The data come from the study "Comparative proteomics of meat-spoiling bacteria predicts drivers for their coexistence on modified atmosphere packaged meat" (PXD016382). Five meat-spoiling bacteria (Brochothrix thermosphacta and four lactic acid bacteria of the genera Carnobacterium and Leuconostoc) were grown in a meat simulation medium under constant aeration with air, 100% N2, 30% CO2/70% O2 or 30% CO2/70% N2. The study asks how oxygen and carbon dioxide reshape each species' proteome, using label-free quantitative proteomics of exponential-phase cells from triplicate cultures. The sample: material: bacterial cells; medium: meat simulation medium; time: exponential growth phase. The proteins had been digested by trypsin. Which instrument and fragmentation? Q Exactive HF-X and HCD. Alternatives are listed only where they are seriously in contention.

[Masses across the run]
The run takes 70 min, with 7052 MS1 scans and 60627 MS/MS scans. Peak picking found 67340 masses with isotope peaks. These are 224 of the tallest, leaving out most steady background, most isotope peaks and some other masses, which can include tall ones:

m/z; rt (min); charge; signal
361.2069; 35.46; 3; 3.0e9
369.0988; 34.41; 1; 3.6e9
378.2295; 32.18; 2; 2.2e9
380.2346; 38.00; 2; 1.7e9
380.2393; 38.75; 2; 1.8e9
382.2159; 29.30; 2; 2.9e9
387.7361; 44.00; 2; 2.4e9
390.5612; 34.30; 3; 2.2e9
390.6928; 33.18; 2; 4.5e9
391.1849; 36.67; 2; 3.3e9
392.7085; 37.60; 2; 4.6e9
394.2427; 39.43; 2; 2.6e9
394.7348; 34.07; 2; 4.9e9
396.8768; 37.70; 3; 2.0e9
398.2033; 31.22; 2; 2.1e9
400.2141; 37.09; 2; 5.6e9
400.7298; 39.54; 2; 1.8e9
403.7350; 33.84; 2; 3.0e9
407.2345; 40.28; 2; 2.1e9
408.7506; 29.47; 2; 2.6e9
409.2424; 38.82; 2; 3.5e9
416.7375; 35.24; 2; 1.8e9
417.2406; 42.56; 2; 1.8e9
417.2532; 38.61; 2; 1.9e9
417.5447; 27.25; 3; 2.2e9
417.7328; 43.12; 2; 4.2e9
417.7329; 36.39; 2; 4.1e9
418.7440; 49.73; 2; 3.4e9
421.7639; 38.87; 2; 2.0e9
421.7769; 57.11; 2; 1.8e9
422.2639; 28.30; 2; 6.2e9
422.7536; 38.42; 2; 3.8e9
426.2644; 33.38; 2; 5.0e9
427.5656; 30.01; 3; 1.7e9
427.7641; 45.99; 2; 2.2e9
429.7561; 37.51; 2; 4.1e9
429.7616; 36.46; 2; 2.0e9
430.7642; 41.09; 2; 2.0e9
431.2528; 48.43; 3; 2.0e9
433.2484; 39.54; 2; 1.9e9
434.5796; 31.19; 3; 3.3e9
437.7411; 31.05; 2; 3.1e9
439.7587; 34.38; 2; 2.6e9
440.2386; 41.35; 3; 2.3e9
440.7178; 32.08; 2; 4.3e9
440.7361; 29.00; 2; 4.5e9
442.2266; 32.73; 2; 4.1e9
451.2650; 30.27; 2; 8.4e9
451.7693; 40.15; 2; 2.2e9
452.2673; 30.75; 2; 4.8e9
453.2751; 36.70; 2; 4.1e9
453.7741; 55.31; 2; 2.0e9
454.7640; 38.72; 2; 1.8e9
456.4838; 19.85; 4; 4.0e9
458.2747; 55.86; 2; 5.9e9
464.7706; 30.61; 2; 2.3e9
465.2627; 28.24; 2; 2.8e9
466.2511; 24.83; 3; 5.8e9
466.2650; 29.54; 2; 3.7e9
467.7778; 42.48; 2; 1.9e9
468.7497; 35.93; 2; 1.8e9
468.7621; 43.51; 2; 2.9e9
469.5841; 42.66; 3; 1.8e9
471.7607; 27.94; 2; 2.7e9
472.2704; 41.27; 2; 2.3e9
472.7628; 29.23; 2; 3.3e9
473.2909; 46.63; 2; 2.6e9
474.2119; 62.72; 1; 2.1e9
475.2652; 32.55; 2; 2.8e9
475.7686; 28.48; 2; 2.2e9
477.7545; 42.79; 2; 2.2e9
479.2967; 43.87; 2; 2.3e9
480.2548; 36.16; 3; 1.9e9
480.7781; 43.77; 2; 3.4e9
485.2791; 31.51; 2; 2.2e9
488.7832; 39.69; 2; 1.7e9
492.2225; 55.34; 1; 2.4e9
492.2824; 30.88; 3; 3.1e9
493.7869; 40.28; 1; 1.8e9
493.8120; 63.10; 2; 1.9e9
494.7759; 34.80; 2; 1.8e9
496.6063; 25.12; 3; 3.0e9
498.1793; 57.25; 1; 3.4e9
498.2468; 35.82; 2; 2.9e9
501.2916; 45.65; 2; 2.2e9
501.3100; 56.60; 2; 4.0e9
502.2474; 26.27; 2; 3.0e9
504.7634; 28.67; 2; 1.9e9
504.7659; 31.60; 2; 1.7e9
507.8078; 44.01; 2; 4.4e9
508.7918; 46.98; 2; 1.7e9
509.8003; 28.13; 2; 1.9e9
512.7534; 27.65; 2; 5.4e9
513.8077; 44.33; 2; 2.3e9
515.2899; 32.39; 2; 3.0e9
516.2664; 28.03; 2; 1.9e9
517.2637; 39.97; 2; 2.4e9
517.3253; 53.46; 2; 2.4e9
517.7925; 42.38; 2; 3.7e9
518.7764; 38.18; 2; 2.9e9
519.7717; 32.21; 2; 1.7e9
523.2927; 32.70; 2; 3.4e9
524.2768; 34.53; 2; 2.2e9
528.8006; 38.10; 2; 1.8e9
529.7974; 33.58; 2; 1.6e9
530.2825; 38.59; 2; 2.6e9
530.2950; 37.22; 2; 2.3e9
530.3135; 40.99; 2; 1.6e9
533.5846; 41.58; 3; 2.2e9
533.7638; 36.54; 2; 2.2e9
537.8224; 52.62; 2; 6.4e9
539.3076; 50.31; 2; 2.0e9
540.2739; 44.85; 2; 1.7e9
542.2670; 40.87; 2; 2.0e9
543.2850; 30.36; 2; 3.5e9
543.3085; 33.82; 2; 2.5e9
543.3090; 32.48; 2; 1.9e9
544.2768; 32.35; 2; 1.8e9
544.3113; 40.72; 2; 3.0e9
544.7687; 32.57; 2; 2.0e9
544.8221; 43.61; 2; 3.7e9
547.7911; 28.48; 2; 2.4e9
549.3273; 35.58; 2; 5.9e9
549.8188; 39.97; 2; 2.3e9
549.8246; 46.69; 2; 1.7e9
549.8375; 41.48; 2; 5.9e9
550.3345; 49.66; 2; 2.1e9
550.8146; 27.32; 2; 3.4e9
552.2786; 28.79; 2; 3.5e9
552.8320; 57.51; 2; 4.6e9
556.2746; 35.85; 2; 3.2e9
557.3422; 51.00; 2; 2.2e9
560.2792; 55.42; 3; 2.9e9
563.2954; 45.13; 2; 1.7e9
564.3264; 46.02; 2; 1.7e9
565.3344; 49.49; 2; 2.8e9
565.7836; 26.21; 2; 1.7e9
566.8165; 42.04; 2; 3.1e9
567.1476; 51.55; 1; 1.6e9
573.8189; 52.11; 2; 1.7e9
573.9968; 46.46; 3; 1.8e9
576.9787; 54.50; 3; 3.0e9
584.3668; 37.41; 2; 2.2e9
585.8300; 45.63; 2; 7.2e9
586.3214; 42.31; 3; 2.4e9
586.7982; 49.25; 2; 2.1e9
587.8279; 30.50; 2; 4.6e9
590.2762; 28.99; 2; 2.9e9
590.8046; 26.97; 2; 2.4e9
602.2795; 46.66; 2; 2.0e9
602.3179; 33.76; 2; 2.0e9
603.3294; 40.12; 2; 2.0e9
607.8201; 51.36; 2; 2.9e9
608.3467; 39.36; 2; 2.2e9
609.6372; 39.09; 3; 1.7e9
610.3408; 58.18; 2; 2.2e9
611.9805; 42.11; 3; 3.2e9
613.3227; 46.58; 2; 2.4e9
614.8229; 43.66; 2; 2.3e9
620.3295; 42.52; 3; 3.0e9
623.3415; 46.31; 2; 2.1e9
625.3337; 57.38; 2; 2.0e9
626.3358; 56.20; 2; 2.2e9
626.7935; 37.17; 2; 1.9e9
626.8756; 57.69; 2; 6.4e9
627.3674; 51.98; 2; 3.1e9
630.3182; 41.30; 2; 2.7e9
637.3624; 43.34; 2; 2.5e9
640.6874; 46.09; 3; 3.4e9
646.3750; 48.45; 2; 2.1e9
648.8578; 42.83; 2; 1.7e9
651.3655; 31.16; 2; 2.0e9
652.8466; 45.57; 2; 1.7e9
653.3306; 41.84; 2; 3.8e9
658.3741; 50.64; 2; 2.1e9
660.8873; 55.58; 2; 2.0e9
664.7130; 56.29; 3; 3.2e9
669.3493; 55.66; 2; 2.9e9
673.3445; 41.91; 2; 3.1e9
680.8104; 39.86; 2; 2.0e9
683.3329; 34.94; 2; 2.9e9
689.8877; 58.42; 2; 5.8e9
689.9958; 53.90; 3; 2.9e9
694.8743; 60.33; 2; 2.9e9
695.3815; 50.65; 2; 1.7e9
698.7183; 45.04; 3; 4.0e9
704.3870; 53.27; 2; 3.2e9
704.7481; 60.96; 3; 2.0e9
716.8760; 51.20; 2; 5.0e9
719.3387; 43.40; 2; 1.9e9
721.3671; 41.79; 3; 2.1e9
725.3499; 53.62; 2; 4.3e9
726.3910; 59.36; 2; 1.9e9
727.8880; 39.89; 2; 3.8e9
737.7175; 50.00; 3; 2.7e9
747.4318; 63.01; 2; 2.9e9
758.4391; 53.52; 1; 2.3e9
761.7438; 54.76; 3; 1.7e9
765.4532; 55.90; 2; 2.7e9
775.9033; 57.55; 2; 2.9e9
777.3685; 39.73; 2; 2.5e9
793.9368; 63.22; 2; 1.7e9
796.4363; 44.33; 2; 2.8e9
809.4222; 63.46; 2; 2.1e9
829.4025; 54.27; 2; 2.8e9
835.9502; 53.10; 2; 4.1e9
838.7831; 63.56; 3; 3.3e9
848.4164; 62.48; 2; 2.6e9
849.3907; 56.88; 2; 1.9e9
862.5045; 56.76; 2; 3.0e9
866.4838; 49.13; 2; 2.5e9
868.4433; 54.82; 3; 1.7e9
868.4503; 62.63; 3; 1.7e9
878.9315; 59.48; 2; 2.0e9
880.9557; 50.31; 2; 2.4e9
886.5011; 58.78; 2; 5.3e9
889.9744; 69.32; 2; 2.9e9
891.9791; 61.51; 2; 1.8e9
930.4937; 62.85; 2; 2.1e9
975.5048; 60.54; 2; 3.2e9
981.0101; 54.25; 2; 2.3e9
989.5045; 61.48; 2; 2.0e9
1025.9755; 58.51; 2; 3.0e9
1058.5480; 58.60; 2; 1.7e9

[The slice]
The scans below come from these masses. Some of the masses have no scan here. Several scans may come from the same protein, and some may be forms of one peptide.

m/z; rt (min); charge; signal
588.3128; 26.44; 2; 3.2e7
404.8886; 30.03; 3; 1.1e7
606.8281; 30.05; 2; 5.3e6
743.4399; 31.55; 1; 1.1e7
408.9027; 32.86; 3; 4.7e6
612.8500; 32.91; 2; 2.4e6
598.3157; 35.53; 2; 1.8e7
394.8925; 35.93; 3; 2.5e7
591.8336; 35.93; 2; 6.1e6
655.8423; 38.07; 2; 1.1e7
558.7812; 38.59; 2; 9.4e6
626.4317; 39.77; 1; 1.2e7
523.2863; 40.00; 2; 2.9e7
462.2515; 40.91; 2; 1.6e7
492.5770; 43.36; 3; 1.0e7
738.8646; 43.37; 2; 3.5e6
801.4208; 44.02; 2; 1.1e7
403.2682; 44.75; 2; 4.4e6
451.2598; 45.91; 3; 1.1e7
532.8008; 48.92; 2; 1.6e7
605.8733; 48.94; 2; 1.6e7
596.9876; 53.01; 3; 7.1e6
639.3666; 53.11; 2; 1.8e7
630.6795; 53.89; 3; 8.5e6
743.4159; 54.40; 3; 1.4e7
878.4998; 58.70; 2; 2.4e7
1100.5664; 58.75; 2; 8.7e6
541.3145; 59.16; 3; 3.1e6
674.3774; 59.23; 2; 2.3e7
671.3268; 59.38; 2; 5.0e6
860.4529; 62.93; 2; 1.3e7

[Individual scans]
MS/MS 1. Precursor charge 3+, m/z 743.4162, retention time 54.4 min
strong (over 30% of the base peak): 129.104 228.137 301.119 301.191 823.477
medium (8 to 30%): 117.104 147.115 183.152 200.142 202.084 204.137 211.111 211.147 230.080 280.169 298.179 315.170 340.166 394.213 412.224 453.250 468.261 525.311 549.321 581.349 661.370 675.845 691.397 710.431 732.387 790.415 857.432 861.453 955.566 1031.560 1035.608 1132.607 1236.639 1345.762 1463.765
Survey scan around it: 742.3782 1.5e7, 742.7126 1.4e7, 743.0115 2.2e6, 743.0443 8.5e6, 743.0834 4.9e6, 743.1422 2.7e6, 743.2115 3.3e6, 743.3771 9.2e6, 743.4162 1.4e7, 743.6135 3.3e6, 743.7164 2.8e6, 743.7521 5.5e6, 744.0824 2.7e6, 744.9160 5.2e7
Ion assignments:
661.370: y6
790.415: y7
861.453: y8
1031.560: y10
1132.607: y11
Hits: {"QSEKLEIPGITGLAESSQLAR picked at isotope +1": "90%"}
From: Dihydroorotase (pyrC, A0ABS7V4Q1)

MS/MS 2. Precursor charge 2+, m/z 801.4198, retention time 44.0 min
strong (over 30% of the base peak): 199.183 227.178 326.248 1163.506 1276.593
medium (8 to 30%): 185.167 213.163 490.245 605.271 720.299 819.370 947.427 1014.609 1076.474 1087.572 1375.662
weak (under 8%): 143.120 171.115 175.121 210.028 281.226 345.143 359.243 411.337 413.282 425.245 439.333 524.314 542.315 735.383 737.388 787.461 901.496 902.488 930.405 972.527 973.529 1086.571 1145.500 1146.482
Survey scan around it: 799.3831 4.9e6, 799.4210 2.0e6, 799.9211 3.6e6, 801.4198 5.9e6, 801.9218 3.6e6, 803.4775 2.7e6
Ion assignments:
175.121: y1
185.167: int. LV-CO
199.183: a2
213.163: int. LV
227.178: b2
326.248: b3
345.143: int. SEQ
411.337: a4
413.282: int. LVIS
439.333: b4
490.245: y4
605.271: y5
720.299: y6
819.370: y7
930.405: y8-NH3
947.427: y8
1076.474: y9
1145.500: y10-H2O
1146.482: y10-NH3
1163.506: y10
1276.593: y11
1375.662: y12
Hits: {"ILVISEQVDDNNSR": "99%"}
From: LacI family DNA-binding transcriptional regulator (KII88_04625, A0AB35FZ82)

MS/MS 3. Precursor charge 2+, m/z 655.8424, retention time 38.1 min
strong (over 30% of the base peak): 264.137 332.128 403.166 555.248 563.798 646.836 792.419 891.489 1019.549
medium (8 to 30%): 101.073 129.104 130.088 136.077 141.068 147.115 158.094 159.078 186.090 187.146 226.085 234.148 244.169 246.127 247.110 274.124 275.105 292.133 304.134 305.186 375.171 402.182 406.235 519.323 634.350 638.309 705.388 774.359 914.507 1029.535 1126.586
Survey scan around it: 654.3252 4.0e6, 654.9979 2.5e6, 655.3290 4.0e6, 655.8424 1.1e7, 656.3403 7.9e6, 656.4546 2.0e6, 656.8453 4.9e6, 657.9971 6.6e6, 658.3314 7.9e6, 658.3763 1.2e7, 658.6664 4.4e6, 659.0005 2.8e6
Ion assignments:
101.073: a1
129.104: y1-H2O
130.088: y1-NH3
136.077: immonium Y
141.068: int. SA-H2O
147.115: y1
159.078: int. SA
234.148: y2
264.137: a2
274.124: b2-H2O
275.105: b2-NH3
292.133: b2
305.186: y3
332.128: b3-NH3
402.182: b4-H2O
403.166: b4-NH3
406.235: y4
519.323: y5
634.350: y6
646.836: precursor-H2O^2
705.388: y7
774.359: b8-H2O
792.419: y8
891.489: y9
1019.549: y11
Hits: {"QYGAVSADLTASK": "99%"}
From: Dihydroorotase (pyrC, A0ABS7V4Q1)

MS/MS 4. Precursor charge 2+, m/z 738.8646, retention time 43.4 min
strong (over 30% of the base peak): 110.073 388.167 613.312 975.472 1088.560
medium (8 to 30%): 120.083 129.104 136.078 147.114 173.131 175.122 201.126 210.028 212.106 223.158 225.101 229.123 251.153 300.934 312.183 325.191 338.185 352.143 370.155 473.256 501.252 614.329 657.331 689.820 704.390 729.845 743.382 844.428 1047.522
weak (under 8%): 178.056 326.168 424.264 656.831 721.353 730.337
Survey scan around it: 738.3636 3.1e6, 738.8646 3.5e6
Ion assignments:
110.073: immonium H
136.078: immonium Y
175.122: y1
223.158: int. HI-CO
225.101: int. SH
251.153: int. HI
338.185: y2
370.155: b3-H2O
388.167: b3
473.256: a4
501.252: b4
613.312: y9^2
656.831: y10^2
657.331: y10^2 M+1
729.845: precursor-NH3^2
743.382: y5
844.428: y6
975.472: y7
1088.560: y8
Hits: {"YSHIMTEYIYR picked at isotope +1": "99%"}
From: LacI family DNA-binding transcriptional regulator (KII88_04625, A0AB35FZ82)

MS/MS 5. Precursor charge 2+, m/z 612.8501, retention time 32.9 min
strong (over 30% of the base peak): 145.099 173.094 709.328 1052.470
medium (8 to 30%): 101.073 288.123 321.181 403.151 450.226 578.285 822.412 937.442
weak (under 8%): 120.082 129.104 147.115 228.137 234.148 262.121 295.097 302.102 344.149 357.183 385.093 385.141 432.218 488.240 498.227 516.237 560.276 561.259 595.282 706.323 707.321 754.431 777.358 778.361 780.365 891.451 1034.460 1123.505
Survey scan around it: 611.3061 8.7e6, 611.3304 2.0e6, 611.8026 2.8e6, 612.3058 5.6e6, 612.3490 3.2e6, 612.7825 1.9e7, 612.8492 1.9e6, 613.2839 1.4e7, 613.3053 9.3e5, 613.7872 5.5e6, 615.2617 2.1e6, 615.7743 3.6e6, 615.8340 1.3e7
Ion assignments:
147.115: y1
228.137: b2
357.183: b3
754.431: y7
Hits: {"LNEINGTVHVK picked at isotope +1": "30%", "anything else": "70%"}
From: Dihydroorotase (pyrC, A0ABS7V4Q1), if the peptide is right

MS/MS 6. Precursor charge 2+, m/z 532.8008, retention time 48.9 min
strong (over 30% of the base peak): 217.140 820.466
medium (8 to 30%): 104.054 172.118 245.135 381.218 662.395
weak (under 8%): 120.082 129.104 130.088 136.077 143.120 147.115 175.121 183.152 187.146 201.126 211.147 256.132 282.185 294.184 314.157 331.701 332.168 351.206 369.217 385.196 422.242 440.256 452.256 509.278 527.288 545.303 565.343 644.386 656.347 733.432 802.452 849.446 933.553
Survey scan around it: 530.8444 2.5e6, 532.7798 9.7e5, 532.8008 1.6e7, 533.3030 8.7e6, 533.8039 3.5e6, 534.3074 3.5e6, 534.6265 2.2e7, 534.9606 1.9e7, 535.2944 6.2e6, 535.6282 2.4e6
Ion assignments:
104.054: immonium M
120.082: immonium F
129.104: y1-H2O
130.088: y1-NH3
147.115: y1
183.152: int. PI-CO
201.126: int. IS
211.147: int. PI
217.140: a2
245.135: b2
256.132: int. SAP
282.185: int. API
294.184: y2
314.157: b3-H2O
331.701: y6^2
332.168: b3
369.217: int. ISAP
381.218: y3
385.196: b4-H2O
452.256: y4
565.343: y5
644.386: y6-H2O
662.395: y6
733.432: y7
802.452: y8-H2O
820.466: y8
933.553: y9
Hits: {"MISAPIASFK": "99%"}
From: Dihydroorotase (pyrC, A0ABS7V4Q1)

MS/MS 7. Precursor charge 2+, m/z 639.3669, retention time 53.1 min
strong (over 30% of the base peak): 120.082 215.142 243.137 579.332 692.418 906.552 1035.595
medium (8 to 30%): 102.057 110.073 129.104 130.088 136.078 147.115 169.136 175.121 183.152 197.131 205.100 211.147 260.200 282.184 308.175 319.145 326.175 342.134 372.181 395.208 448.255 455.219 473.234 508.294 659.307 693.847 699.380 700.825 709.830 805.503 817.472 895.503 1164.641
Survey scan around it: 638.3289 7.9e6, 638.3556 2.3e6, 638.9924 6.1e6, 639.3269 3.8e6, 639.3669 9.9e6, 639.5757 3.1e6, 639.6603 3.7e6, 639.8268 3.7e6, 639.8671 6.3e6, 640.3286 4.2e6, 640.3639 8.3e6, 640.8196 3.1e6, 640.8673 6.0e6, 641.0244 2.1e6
Ion assignments:
102.057: immonium E
136.078: immonium Y
175.121: y1
215.142: a2
243.137: b2
372.181: b3
395.208: y3
455.219: b4-H2O
473.234: b4
508.294: y4
579.332: y5
692.418: y6
805.503: y7
906.552: y8
1035.595: y9
1164.641: y10
Hits: {"IEETILAIGYR": "99%"}
From: LacI family DNA-binding transcriptional regulator (KII88_04625, A0AB35FZ82)

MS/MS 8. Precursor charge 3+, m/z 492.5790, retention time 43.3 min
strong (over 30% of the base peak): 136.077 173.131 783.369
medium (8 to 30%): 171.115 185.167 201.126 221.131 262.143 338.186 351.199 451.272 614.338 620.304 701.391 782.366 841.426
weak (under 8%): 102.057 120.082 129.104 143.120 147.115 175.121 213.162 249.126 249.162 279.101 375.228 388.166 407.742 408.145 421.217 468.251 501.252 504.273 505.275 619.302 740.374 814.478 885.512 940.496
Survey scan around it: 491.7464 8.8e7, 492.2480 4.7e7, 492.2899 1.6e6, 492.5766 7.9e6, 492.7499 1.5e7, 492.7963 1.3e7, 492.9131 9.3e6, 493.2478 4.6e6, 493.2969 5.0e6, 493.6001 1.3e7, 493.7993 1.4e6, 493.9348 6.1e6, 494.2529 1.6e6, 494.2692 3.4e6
Ion assignments:
102.057: immonium E
136.077: immonium Y
175.121: y1
338.186: y2
388.166: b3
451.272: y3
501.252: b4
614.338: y4
Hits: {"YSHIMTEYIYR": "99%"}
From: LacI family DNA-binding transcriptional regulator (KII88_04625, A0AB35FZ82)
Another precursor seems to contribute: SLYDELDK (2+, m/z 491.75): y1 147.115, b2 201.126, y2 262.143, y3 375.228, y4 504.273, y5 619.302, y6 782.366

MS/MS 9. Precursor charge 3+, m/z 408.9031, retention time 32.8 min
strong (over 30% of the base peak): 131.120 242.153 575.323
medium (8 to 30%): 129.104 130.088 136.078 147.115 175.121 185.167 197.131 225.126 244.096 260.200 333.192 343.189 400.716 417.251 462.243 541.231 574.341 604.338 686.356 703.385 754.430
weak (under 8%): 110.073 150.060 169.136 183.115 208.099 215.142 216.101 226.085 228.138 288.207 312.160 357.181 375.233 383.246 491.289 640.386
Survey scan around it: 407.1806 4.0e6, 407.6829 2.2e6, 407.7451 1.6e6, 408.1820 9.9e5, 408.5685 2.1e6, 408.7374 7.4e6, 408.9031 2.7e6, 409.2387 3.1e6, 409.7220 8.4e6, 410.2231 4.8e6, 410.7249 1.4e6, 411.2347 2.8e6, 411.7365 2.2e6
Ion assignments:
110.073: immonium H
129.104: y1-H2O
130.088: y1-NH3
147.115: y1
228.138: b2
357.181: b3
383.246: y3
640.386: y6
754.430: y7
Hits: {"LNEINGTVHVK picked at isotope +1": "90%"}
From: Dihydroorotase (pyrC, A0ABS7V4Q1)

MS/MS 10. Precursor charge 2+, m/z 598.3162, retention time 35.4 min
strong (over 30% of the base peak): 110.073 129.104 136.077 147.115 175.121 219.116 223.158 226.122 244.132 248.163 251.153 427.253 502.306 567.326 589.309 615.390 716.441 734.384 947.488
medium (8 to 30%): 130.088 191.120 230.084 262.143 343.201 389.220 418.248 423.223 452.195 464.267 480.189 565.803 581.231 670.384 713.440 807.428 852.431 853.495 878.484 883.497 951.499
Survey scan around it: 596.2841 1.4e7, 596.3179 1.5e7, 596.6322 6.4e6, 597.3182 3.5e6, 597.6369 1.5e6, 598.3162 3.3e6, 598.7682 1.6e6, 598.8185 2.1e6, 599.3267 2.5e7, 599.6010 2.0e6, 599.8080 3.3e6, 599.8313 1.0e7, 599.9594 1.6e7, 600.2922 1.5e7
Ion assignments:
110.073: immonium H
175.121: y1
389.220: y3
418.248: y7-H2O^2
427.253: y7^2
452.195: a5
480.189: b5
502.306: y4
589.309: precursor-H2O^2
615.390: y5
716.441: y6
853.495: y7
Hits: {"SN[-17.0265]GTHTIIVDR": "70%", "anything else": "30%"}
From: LacI family DNA-binding transcriptional regulator (KII88_04625, A0AB35FZ82), if the peptide is right

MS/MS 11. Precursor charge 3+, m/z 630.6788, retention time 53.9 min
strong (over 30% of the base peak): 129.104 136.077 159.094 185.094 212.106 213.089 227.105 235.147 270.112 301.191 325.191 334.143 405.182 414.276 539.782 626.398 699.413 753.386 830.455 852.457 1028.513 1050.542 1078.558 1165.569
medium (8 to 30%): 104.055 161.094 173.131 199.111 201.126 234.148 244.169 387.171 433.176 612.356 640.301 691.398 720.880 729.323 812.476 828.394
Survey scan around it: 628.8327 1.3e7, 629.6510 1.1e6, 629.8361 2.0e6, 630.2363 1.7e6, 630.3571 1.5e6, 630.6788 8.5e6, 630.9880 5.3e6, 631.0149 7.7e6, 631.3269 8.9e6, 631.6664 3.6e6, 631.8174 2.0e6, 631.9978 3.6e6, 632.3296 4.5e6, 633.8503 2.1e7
Ion assignments:
129.104: y1-H2O
136.077: immonium Y
159.094: immonium W
173.131: a2
201.126: b2
539.782: y9^2
626.398: b6
640.301: y5
753.386: y6
812.476: b7
852.457: y7
1078.558: y9
Hits: {"SIKPSIWPEVLTDNYK": "90%"}
From: LacI family DNA-binding transcriptional regulator (KII88_04625, A0AB35FZ82)

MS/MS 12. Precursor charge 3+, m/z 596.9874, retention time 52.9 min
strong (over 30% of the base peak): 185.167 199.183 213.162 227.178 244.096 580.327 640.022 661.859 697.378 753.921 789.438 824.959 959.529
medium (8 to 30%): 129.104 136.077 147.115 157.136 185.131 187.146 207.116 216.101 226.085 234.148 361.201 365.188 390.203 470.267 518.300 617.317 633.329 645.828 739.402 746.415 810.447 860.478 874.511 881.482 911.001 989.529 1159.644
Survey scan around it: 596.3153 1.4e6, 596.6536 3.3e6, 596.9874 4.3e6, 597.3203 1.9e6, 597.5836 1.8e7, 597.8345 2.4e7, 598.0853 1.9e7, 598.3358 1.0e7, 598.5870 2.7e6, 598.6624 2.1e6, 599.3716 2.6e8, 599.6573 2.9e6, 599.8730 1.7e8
Ion assignments:
129.104: y1-H2O
147.115: y1
185.167: a2
213.162: b2
234.148: y2
365.188: y3
617.317: y11^2
645.828: y12^2
Hits: {"VLVDAGPFSGHMIVMSK picked at isotope +1": "90%"}
From: MFS transporter (KII88_06120, A0AB35G002)

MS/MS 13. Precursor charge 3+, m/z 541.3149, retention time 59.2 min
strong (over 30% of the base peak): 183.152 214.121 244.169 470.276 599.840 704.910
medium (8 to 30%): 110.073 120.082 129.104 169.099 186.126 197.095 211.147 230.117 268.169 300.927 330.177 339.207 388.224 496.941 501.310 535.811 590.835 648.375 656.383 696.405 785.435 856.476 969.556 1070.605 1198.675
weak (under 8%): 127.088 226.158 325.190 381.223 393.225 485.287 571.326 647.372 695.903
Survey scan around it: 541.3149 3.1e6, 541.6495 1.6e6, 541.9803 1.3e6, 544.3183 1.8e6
Ion assignments:
110.073: immonium H
120.082: immonium F
129.104: y1-H2O
183.152: int. PI-CO
186.126: a2
197.095: b2-NH3
211.147: int. PI
214.121: b2
226.158: y2-H2O
230.117: int. GAT
244.169: y2
268.169: int. PIG
325.190: int. NPI
339.207: int. PIGA
388.224: y4
393.225: y7^2
470.276: y14^3
485.287: y9^2
501.310: y5
535.811: y10^2
571.326: y11^2
590.835: y12-H2O^2
599.840: y12^2
647.372: y13-H2O^2
648.375: y6
656.383: y13^2
695.903: y14-H2O^2
696.405: y14-NH3^2
704.910: y14^2
785.435: y7
856.476: y8
969.556: y9
1070.605: y10
1198.675: y12
Hits: {"VNPIGATLAHFIGSPK": "99%"}
From: PTS sugar transporter subunit IIC (KII88_07370, A0AB35G0T5)

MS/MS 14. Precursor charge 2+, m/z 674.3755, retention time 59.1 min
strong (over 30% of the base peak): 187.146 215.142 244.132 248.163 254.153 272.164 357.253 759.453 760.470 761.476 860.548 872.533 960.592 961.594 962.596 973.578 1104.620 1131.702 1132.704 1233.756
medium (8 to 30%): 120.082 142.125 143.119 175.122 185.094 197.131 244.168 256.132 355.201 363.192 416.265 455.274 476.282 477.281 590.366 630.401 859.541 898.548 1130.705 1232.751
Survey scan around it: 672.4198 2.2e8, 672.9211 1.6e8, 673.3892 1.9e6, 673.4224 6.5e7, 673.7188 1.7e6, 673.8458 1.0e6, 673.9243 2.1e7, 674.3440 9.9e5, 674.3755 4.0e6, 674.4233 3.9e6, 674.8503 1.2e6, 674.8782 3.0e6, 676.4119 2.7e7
Ion assignments:
175.122: y1
244.132: b3
416.265: y3
630.401: y5
872.533: y7
973.578: y8
1104.620: y9
Hits: {"SGVMTLETLLQR": "99%"}
From: Dihydroorotase (pyrC, A0ABS7V4Q1)

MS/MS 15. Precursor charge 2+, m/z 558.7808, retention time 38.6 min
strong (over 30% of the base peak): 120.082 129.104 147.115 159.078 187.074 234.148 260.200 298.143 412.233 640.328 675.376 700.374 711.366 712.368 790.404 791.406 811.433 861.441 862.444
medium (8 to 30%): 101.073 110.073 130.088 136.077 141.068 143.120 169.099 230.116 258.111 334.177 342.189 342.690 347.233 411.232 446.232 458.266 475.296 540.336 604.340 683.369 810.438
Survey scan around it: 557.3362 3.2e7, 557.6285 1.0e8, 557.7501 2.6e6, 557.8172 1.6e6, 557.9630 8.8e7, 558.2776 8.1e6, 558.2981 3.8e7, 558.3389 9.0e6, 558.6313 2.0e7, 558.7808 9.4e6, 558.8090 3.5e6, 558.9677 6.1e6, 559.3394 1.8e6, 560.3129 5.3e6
Ion assignments:
129.104: y1-H2O
130.088: y1-NH3
136.077: immonium Y
147.115: y1
159.078: a2
187.074: b2
260.200: y2
700.374: y5
Hits: {"DATQYNYLK picked at isotope +1": "98%"}
From: LacI family DNA-binding transcriptional regulator (KII88_04625, A0AB35FZ82)

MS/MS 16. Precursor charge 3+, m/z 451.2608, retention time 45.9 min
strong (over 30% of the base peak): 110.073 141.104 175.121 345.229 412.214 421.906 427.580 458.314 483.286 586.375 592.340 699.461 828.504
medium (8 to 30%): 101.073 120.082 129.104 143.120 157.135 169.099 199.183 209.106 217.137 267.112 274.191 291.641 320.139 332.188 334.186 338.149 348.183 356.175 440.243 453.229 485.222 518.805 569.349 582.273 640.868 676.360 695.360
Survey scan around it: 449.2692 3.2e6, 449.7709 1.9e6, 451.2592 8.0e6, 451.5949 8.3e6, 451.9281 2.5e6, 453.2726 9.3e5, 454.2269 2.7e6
Ion assignments:
101.073: immonium Q
110.073: immonium H
120.082: immonium F
141.104: a2
169.099: b2
175.121: y1
209.106: int. AH
267.112: int. HE
274.191: y2
320.139: int. AHE-H2O
338.149: int. AHE
345.229: y3
356.175: int. FAH
427.580: y11^3
453.229: int. PFAH
458.314: y4
483.286: y8^2
485.222: int. FAHE
518.805: y9^2
569.349: y5-NH3
582.273: int. PFAHE
586.375: y5
592.340: y10^2
640.868: y11^2
695.360: int. PFAHEL
699.461: y6
828.504: y7
Hits: {"APFAHELQIAVR": "99%"}
From: MFS transporter (KII88_06120, A0AB35G002)

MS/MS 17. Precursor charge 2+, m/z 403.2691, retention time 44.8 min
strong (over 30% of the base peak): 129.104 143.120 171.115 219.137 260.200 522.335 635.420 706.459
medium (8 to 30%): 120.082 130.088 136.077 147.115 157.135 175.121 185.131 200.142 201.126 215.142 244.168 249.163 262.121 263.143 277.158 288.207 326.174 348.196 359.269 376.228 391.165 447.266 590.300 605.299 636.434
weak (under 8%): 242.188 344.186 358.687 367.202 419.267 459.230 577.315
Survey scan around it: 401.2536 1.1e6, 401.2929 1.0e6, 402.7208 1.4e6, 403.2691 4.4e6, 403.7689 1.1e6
Ion assignments:
129.104: y1-H2O
130.088: y1-NH3
136.077: immonium Y
143.120: a2
147.115: y1
157.135: int. AI-CO
171.115: b2
185.131: int. AI
242.188: y2-H2O
249.163: int. IY-CO
260.200: y2
263.143: int. YV
277.158: int. IY
348.196: int. AIY
359.269: y3
376.228: int. IYV
419.267: a4
447.266: b4
522.335: y4
635.420: y5
706.459: y6
Hits: {"VAIYVIK": "99%"}
From: LacI family DNA-binding transcriptional regulator (KII88_04625, A0AB35FZ82)

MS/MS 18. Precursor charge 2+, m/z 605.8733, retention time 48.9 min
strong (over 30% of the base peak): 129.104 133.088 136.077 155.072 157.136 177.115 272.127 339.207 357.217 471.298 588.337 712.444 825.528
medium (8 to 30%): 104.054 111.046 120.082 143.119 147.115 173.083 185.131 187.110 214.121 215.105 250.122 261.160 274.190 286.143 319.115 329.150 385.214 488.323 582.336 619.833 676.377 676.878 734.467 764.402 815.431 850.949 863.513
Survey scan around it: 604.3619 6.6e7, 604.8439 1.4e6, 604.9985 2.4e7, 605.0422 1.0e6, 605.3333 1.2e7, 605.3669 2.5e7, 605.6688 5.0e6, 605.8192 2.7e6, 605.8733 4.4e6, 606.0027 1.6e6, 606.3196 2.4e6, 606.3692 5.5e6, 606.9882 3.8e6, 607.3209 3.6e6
Ion assignments:
129.104: y1-H2O
147.115: y1
187.110: a2
215.105: b2
261.160: y2
272.127: b3
286.143: int. DGI
339.207: int. LQP
357.217: y3-NH3
385.214: b4
471.298: y4
582.336: y5-NH3
712.444: y6
825.528: y7
Hits: {"VDGIILQPINK picked at isotope +1": "99%"}
From: LacI family DNA-binding transcriptional regulator (KII88_04625, A0AB35FZ82)

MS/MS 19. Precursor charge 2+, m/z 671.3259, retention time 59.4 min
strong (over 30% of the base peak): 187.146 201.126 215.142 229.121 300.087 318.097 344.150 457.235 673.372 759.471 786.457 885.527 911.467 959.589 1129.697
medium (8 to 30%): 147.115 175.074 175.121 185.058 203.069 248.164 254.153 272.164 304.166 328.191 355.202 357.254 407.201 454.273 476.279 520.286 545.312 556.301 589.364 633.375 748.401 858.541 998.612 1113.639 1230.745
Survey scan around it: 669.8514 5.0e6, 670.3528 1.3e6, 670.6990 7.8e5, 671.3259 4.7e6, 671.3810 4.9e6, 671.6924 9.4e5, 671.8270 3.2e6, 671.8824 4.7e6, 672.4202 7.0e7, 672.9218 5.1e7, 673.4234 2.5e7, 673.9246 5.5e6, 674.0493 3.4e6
Ion assignments:
147.115: y1
175.074: a2
185.058: b2-H2O
203.069: b2
300.087: b3-H2O
318.097: b3
407.201: y3
520.286: y4
633.375: y5
748.401: y6
911.467: y7
Hits: {"DSDIYDLLMEK": "99%"}
From: LacI family DNA-binding transcriptional regulator (KII88_04625, A0AB35FZ82)
Another precursor seems to contribute: DLDLVLQQIER (2+, m/z 671.38): y1 175.121, b2 229.121, y2 304.166, b3 344.150, b4 457.235, y4 545.312, b5 556.301, y5 673.372, y6 786.457, y7 885.527, y8 998.612, y9 1113.639

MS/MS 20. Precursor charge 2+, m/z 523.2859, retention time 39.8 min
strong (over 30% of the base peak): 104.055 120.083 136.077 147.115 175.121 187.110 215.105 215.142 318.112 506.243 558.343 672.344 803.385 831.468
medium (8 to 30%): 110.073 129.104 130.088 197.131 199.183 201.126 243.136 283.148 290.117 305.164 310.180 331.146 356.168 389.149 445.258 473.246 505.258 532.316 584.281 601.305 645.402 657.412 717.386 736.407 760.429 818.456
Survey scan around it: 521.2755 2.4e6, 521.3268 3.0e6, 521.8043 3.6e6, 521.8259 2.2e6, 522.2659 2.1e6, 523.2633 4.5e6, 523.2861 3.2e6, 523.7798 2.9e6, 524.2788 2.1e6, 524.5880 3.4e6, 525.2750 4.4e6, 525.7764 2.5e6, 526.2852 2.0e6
Ion assignments:
129.104: y1-H2O
130.088: y1-NH3
147.115: y1
187.110: a2
215.105: b2
532.316: y5
645.402: y6
760.429: y7
831.468: y8
Hits: {"DVADLAQVSK": "99%"}
From: LacI family DNA-binding transcriptional regulator (KII88_04625, A0AB35FZ82)

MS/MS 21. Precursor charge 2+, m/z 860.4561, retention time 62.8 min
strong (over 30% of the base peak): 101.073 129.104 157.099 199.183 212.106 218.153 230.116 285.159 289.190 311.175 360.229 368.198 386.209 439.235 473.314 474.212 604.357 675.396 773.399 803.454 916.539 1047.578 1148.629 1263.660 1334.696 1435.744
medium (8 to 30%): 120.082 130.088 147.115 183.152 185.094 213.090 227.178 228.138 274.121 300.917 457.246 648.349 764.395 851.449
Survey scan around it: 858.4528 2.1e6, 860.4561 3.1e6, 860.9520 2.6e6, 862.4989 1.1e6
Ion assignments:
101.073: immonium Q
129.104: a2
130.088: y1-NH3
147.115: y1
157.099: b2
212.106: int. QT-H2O
218.153: y2
228.138: int. VQ
230.116: int. QT
285.159: b3
289.190: y3
360.229: y4
368.198: b4-H2O
386.209: b4
439.235: b5-H2O
457.246: b5
473.314: y5
604.357: y6
675.396: y7
773.399: y15-H2O^2
803.454: y8
851.449: precursor-H2O^2
916.539: y9
1047.578: y10
1148.629: y11
1263.660: y12
1334.696: y13
1435.744: y14
Hits: {"GVQTADTMLQAMLAAAK": "99%"}
From: Dihydroorotase (pyrC, A0ABS7V4Q1)

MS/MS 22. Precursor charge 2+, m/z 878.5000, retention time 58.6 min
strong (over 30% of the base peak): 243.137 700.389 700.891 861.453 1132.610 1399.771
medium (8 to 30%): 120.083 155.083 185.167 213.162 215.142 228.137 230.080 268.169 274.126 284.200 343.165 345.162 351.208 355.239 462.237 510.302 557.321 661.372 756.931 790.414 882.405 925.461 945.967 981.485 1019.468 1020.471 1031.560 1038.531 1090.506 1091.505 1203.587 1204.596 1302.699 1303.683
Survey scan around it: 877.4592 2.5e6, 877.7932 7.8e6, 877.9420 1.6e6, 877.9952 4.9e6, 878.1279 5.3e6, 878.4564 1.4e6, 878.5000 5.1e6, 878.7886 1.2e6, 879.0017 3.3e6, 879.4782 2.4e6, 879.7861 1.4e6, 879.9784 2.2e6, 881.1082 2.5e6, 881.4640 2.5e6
Ion assignments:
155.083: int. PG
215.142: a2
243.137: b2
268.169: int. IPG
510.302: b5
661.372: y6
700.389: y14^2
700.891: y14^2 M+1
756.931: y15^2
790.414: y7
861.453: y8
1031.560: y10
1132.610: y11
1399.771: y14
Hits: {"LEIPGITGLAESSQLAR picked at isotope +1": "99%"}
From: Dihydroorotase (pyrC, A0ABS7V4Q1)

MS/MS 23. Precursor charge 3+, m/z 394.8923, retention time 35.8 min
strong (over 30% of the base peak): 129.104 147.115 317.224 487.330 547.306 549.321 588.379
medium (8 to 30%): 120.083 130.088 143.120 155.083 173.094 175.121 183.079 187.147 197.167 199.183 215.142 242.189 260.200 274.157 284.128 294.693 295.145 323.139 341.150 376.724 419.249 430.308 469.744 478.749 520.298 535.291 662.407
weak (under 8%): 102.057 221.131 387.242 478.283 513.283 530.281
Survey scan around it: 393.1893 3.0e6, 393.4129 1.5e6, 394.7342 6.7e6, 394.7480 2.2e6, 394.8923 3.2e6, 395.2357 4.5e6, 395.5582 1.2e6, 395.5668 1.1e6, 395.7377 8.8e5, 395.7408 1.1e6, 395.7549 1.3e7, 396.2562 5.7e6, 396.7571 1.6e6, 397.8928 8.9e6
Ion assignments:
175.121: y1
199.183: a2
469.744: y8-H2O^2
478.749: y8^2
535.291: y9^2
Hits: {"ILEDSHLVTR": "70%", "HDGITANTLIK": "5%", "anything else": "25%"}
From: Dihydroorotase (pyrC, A0ABS7V4Q1), if the peptide is right

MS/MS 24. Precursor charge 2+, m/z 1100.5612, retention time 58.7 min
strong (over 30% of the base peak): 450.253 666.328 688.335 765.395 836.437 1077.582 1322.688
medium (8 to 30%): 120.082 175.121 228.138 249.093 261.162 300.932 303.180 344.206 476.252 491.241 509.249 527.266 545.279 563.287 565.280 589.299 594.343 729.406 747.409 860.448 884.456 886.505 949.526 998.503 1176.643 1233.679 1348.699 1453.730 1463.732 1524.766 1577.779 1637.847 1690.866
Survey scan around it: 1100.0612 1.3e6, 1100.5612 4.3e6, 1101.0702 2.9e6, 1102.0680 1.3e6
Ion assignments:
120.082: immonium F
175.121: y1
476.252: y4
545.279: b6-H2O
563.287: b6
688.335: y6
729.406: b8-H2O
747.409: b8
860.448: b9-H2O
884.456: y8
998.503: y9
1322.688: y12
1453.730: y13
1524.766: y14
1637.847: y15
Hits: {"GGFTTVIAMPNLNPVPDTAER": "85%", "anything else": "15%"}
From: Dihydroorotase (pyrC, A0ABS7V4Q1)
Another precursor seems to contribute: LFTM[+15.9949]INDDGVQLAVTDFGAR (2+, m/z 1100.07): b2 261.162, y3 303.180, y4 450.253, b4 509.249, y5 565.280, y6 666.328, y7 765.395, y8 836.437, y9 949.526, y10 1077.582, y12 1233.679, y13 1348.699, y14 1463.732, y15 1577.779, y16 1690.866

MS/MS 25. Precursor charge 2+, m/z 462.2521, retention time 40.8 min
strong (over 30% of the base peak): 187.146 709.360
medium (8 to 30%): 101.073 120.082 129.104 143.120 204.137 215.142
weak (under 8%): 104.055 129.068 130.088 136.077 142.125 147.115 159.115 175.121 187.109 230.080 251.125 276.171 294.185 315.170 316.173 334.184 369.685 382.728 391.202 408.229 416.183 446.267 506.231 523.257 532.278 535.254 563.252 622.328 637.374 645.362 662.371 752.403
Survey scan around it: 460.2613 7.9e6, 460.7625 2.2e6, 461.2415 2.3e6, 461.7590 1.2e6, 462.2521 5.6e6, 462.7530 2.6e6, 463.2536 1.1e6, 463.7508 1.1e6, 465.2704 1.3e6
Ion assignments:
120.082: immonium F
129.104: y1-H2O
130.088: y1-NH3
147.115: y1
159.115: int. SV-CO
187.109: int. SV
187.146: a2
215.142: b2
230.080: int. DN
294.185: y2
391.202: y3-NH3
408.229: y3
416.183: int. SVDN
506.231: y4-NH3
523.257: y4
622.328: y5
709.360: y6
Hits: {"TISVDNFK": "99%"}
From: Dihydroorotase (pyrC, A0ABS7V4Q1)

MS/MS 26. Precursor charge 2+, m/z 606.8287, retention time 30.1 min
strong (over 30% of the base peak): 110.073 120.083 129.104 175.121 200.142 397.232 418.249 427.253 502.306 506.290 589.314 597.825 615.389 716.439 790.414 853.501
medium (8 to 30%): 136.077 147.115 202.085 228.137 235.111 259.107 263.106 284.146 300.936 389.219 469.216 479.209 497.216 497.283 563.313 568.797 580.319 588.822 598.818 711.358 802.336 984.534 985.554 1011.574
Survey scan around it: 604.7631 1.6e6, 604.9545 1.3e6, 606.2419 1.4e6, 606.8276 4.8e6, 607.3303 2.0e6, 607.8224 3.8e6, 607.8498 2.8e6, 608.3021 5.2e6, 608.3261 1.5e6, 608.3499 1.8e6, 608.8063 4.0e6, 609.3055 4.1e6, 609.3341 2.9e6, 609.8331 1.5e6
Ion assignments:
110.073: immonium H
175.121: y1
202.085: b2
259.107: b3
389.219: y3
418.249: y7-H2O^2
427.253: y7^2
479.209: b5-H2O
497.216: b5
497.283: y9-H2O^2
502.306: y4
506.290: y9^2
563.313: y10^2
597.825: precursor-H2O^2
615.389: y5
711.358: b7
716.439: y6
853.501: y7
1011.574: y9
Hits: {"SNGTHTIIVDR": "99%"}
From: LacI family DNA-binding transcriptional regulator (KII88_04625, A0AB35FZ82)

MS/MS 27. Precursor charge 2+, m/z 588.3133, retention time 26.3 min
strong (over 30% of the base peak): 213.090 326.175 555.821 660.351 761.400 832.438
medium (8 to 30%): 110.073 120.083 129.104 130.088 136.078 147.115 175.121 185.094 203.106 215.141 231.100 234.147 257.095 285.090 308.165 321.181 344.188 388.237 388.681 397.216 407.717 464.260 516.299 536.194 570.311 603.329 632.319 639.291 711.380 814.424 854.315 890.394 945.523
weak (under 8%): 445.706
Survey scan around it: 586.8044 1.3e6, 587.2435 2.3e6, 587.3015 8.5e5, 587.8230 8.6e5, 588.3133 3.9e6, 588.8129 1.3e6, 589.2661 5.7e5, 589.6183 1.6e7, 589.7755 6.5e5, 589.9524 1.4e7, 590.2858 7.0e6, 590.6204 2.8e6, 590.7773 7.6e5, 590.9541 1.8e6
Ion assignments:
175.121: y1
203.106: a2
213.090: b2-H2O
215.141: int. TI
231.100: b2
326.175: b3-H2O
344.188: b3
388.237: y4
397.216: b4-H2O
407.717: y9-H2O^2
464.260: y10-H2O^2
516.299: y5
603.329: y6
660.351: y7
761.400: y8
814.424: y9-H2O
832.438: y9
945.523: y10
Hits: {"ETIATGSQAAAR": "99%"}
From: Dihydroorotase (pyrC, A0ABS7V4Q1)

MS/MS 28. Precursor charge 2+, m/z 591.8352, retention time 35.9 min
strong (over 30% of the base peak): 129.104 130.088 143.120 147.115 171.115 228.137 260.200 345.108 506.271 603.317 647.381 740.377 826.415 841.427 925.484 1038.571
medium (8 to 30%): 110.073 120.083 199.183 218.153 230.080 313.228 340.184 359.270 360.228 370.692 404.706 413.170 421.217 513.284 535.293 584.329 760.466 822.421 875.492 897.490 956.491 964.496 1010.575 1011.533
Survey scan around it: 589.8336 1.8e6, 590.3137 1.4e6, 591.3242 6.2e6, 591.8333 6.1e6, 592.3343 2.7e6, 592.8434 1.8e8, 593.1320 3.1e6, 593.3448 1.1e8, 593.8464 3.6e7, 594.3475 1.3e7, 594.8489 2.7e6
Ion assignments:
110.073: immonium H
199.183: a2
404.706: b7^2
535.293: y9^2
956.491: y8
Hits: {"ILEDSHLVTR": "75%", "TRDYSAKITK": "5%", "anything else": "20%"}
From: Dihydroorotase (pyrC, A0ABS7V4Q1), if the peptide is right

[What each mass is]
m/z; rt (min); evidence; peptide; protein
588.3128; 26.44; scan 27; ETIATGSQAAAR; pyrC
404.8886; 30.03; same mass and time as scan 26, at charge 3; SNGTHTIIVDR; LacI family DNA-binding transcriptional regulator (A0AB35FZ82)
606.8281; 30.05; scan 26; SNGTHTIIVDR; LacI family DNA-binding transcriptional regulator (A0AB35FZ82)
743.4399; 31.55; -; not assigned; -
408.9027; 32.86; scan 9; LNEINGTVHVK picked at isotope +1; pyrC
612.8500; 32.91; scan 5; LNEINGTVHVK picked at isotope +1 (only a guess); pyrC, if the peptide is right
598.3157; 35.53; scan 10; SN[-17.0265]GTHTIIVDR (uncertain); LacI family DNA-binding transcriptional regulator (A0AB35FZ82), if the peptide is right
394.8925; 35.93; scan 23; ILEDSHLVTR (uncertain); pyrC, if the peptide is right
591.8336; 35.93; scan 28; ILEDSHLVTR (uncertain); pyrC, if the peptide is right
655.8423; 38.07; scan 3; QYGAVSADLTASK; pyrC
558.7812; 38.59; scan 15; DATQYNYLK picked at isotope +1; LacI family DNA-binding transcriptional regulator (A0AB35FZ82)
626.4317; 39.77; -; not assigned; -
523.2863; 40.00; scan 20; DVADLAQVSK; LacI family DNA-binding transcriptional regulator (A0AB35FZ82)
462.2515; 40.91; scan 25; TISVDNFK; pyrC
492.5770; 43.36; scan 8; YSHIMTEYIYR; LacI family DNA-binding transcriptional regulator (A0AB35FZ82)
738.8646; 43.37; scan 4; YSHIMTEYIYR picked at isotope +1; LacI family DNA-binding transcriptional regulator (A0AB35FZ82)
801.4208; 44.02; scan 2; ILVISEQVDDNNSR; LacI family DNA-binding transcriptional regulator (A0AB35FZ82)
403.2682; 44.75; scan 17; VAIYVIK; LacI family DNA-binding transcriptional regulator (A0AB35FZ82)
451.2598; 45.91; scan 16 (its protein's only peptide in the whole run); APFAHELQIAVR; MFS transporter (A0AB35G002) (rests on one peptide)
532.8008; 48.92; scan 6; MISAPIASFK; pyrC
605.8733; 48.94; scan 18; VDGIILQPINK picked at isotope +1; LacI family DNA-binding transcriptional regulator (A0AB35FZ82)
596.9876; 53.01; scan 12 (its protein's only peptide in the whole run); VLVDAGPFSGHMIVMSK picked at isotope +1; MFS transporter (A0AB35G002) (rests on one peptide)
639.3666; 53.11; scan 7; IEETILAIGYR; LacI family DNA-binding transcriptional regulator (A0AB35FZ82)
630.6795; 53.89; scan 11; SIKPSIWPEVLTDNYK; LacI family DNA-binding transcriptional regulator (A0AB35FZ82)
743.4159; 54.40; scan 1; QSEKLEIPGITGLAESSQLAR picked at isotope +1; pyrC
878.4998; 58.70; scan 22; LEIPGITGLAESSQLAR picked at isotope +1; pyrC
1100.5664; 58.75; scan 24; GGFTTVIAMPNLNPVPDTAER; pyrC
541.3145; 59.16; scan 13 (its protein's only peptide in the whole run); VNPIGATLAHFIGSPK; PTS sugar transporter subunit IIC (A0AB35G0T5) (rests on one peptide)
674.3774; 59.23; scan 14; SGVMTLETLLQR; pyrC
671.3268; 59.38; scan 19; DSDIYDLLMEK; LacI family DNA-binding transcriptional regulator (A0AB35FZ82)
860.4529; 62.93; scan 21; GVQTADTMLQAMLAAAK; pyrC

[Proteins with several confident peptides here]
- Scans 1, 3, 6, 9, 14, 21, 22, 24, 25 and 27: 10 peptides of Dihydroorotase (pyrC, A0ABS7V4Q1). These scans cover residues 68-100, 107-130, 151-167, 192-212, 338-359 and 384-391 of its 422 residues. Scans 5, 23 and 28 may belong here too.
- Scans 2, 4, 7, 8, 11, 15, 17, 18, 19, 20 and 26: 10 peptides of LacI family DNA-binding transcriptional regulator (KII88_04625, A0AB35FZ82). These scans cover residues 3-12, 34-44, 114-171, 177-190, 219-229 and 237-243 of its 327 residues. Scan 10 may belong here too.
- Scans 12 and 16: 2 peptides of MFS transporter (KII88_06120, A0AB35G002). These scans cover residues 453-469 and 474-485 of its 523 residues.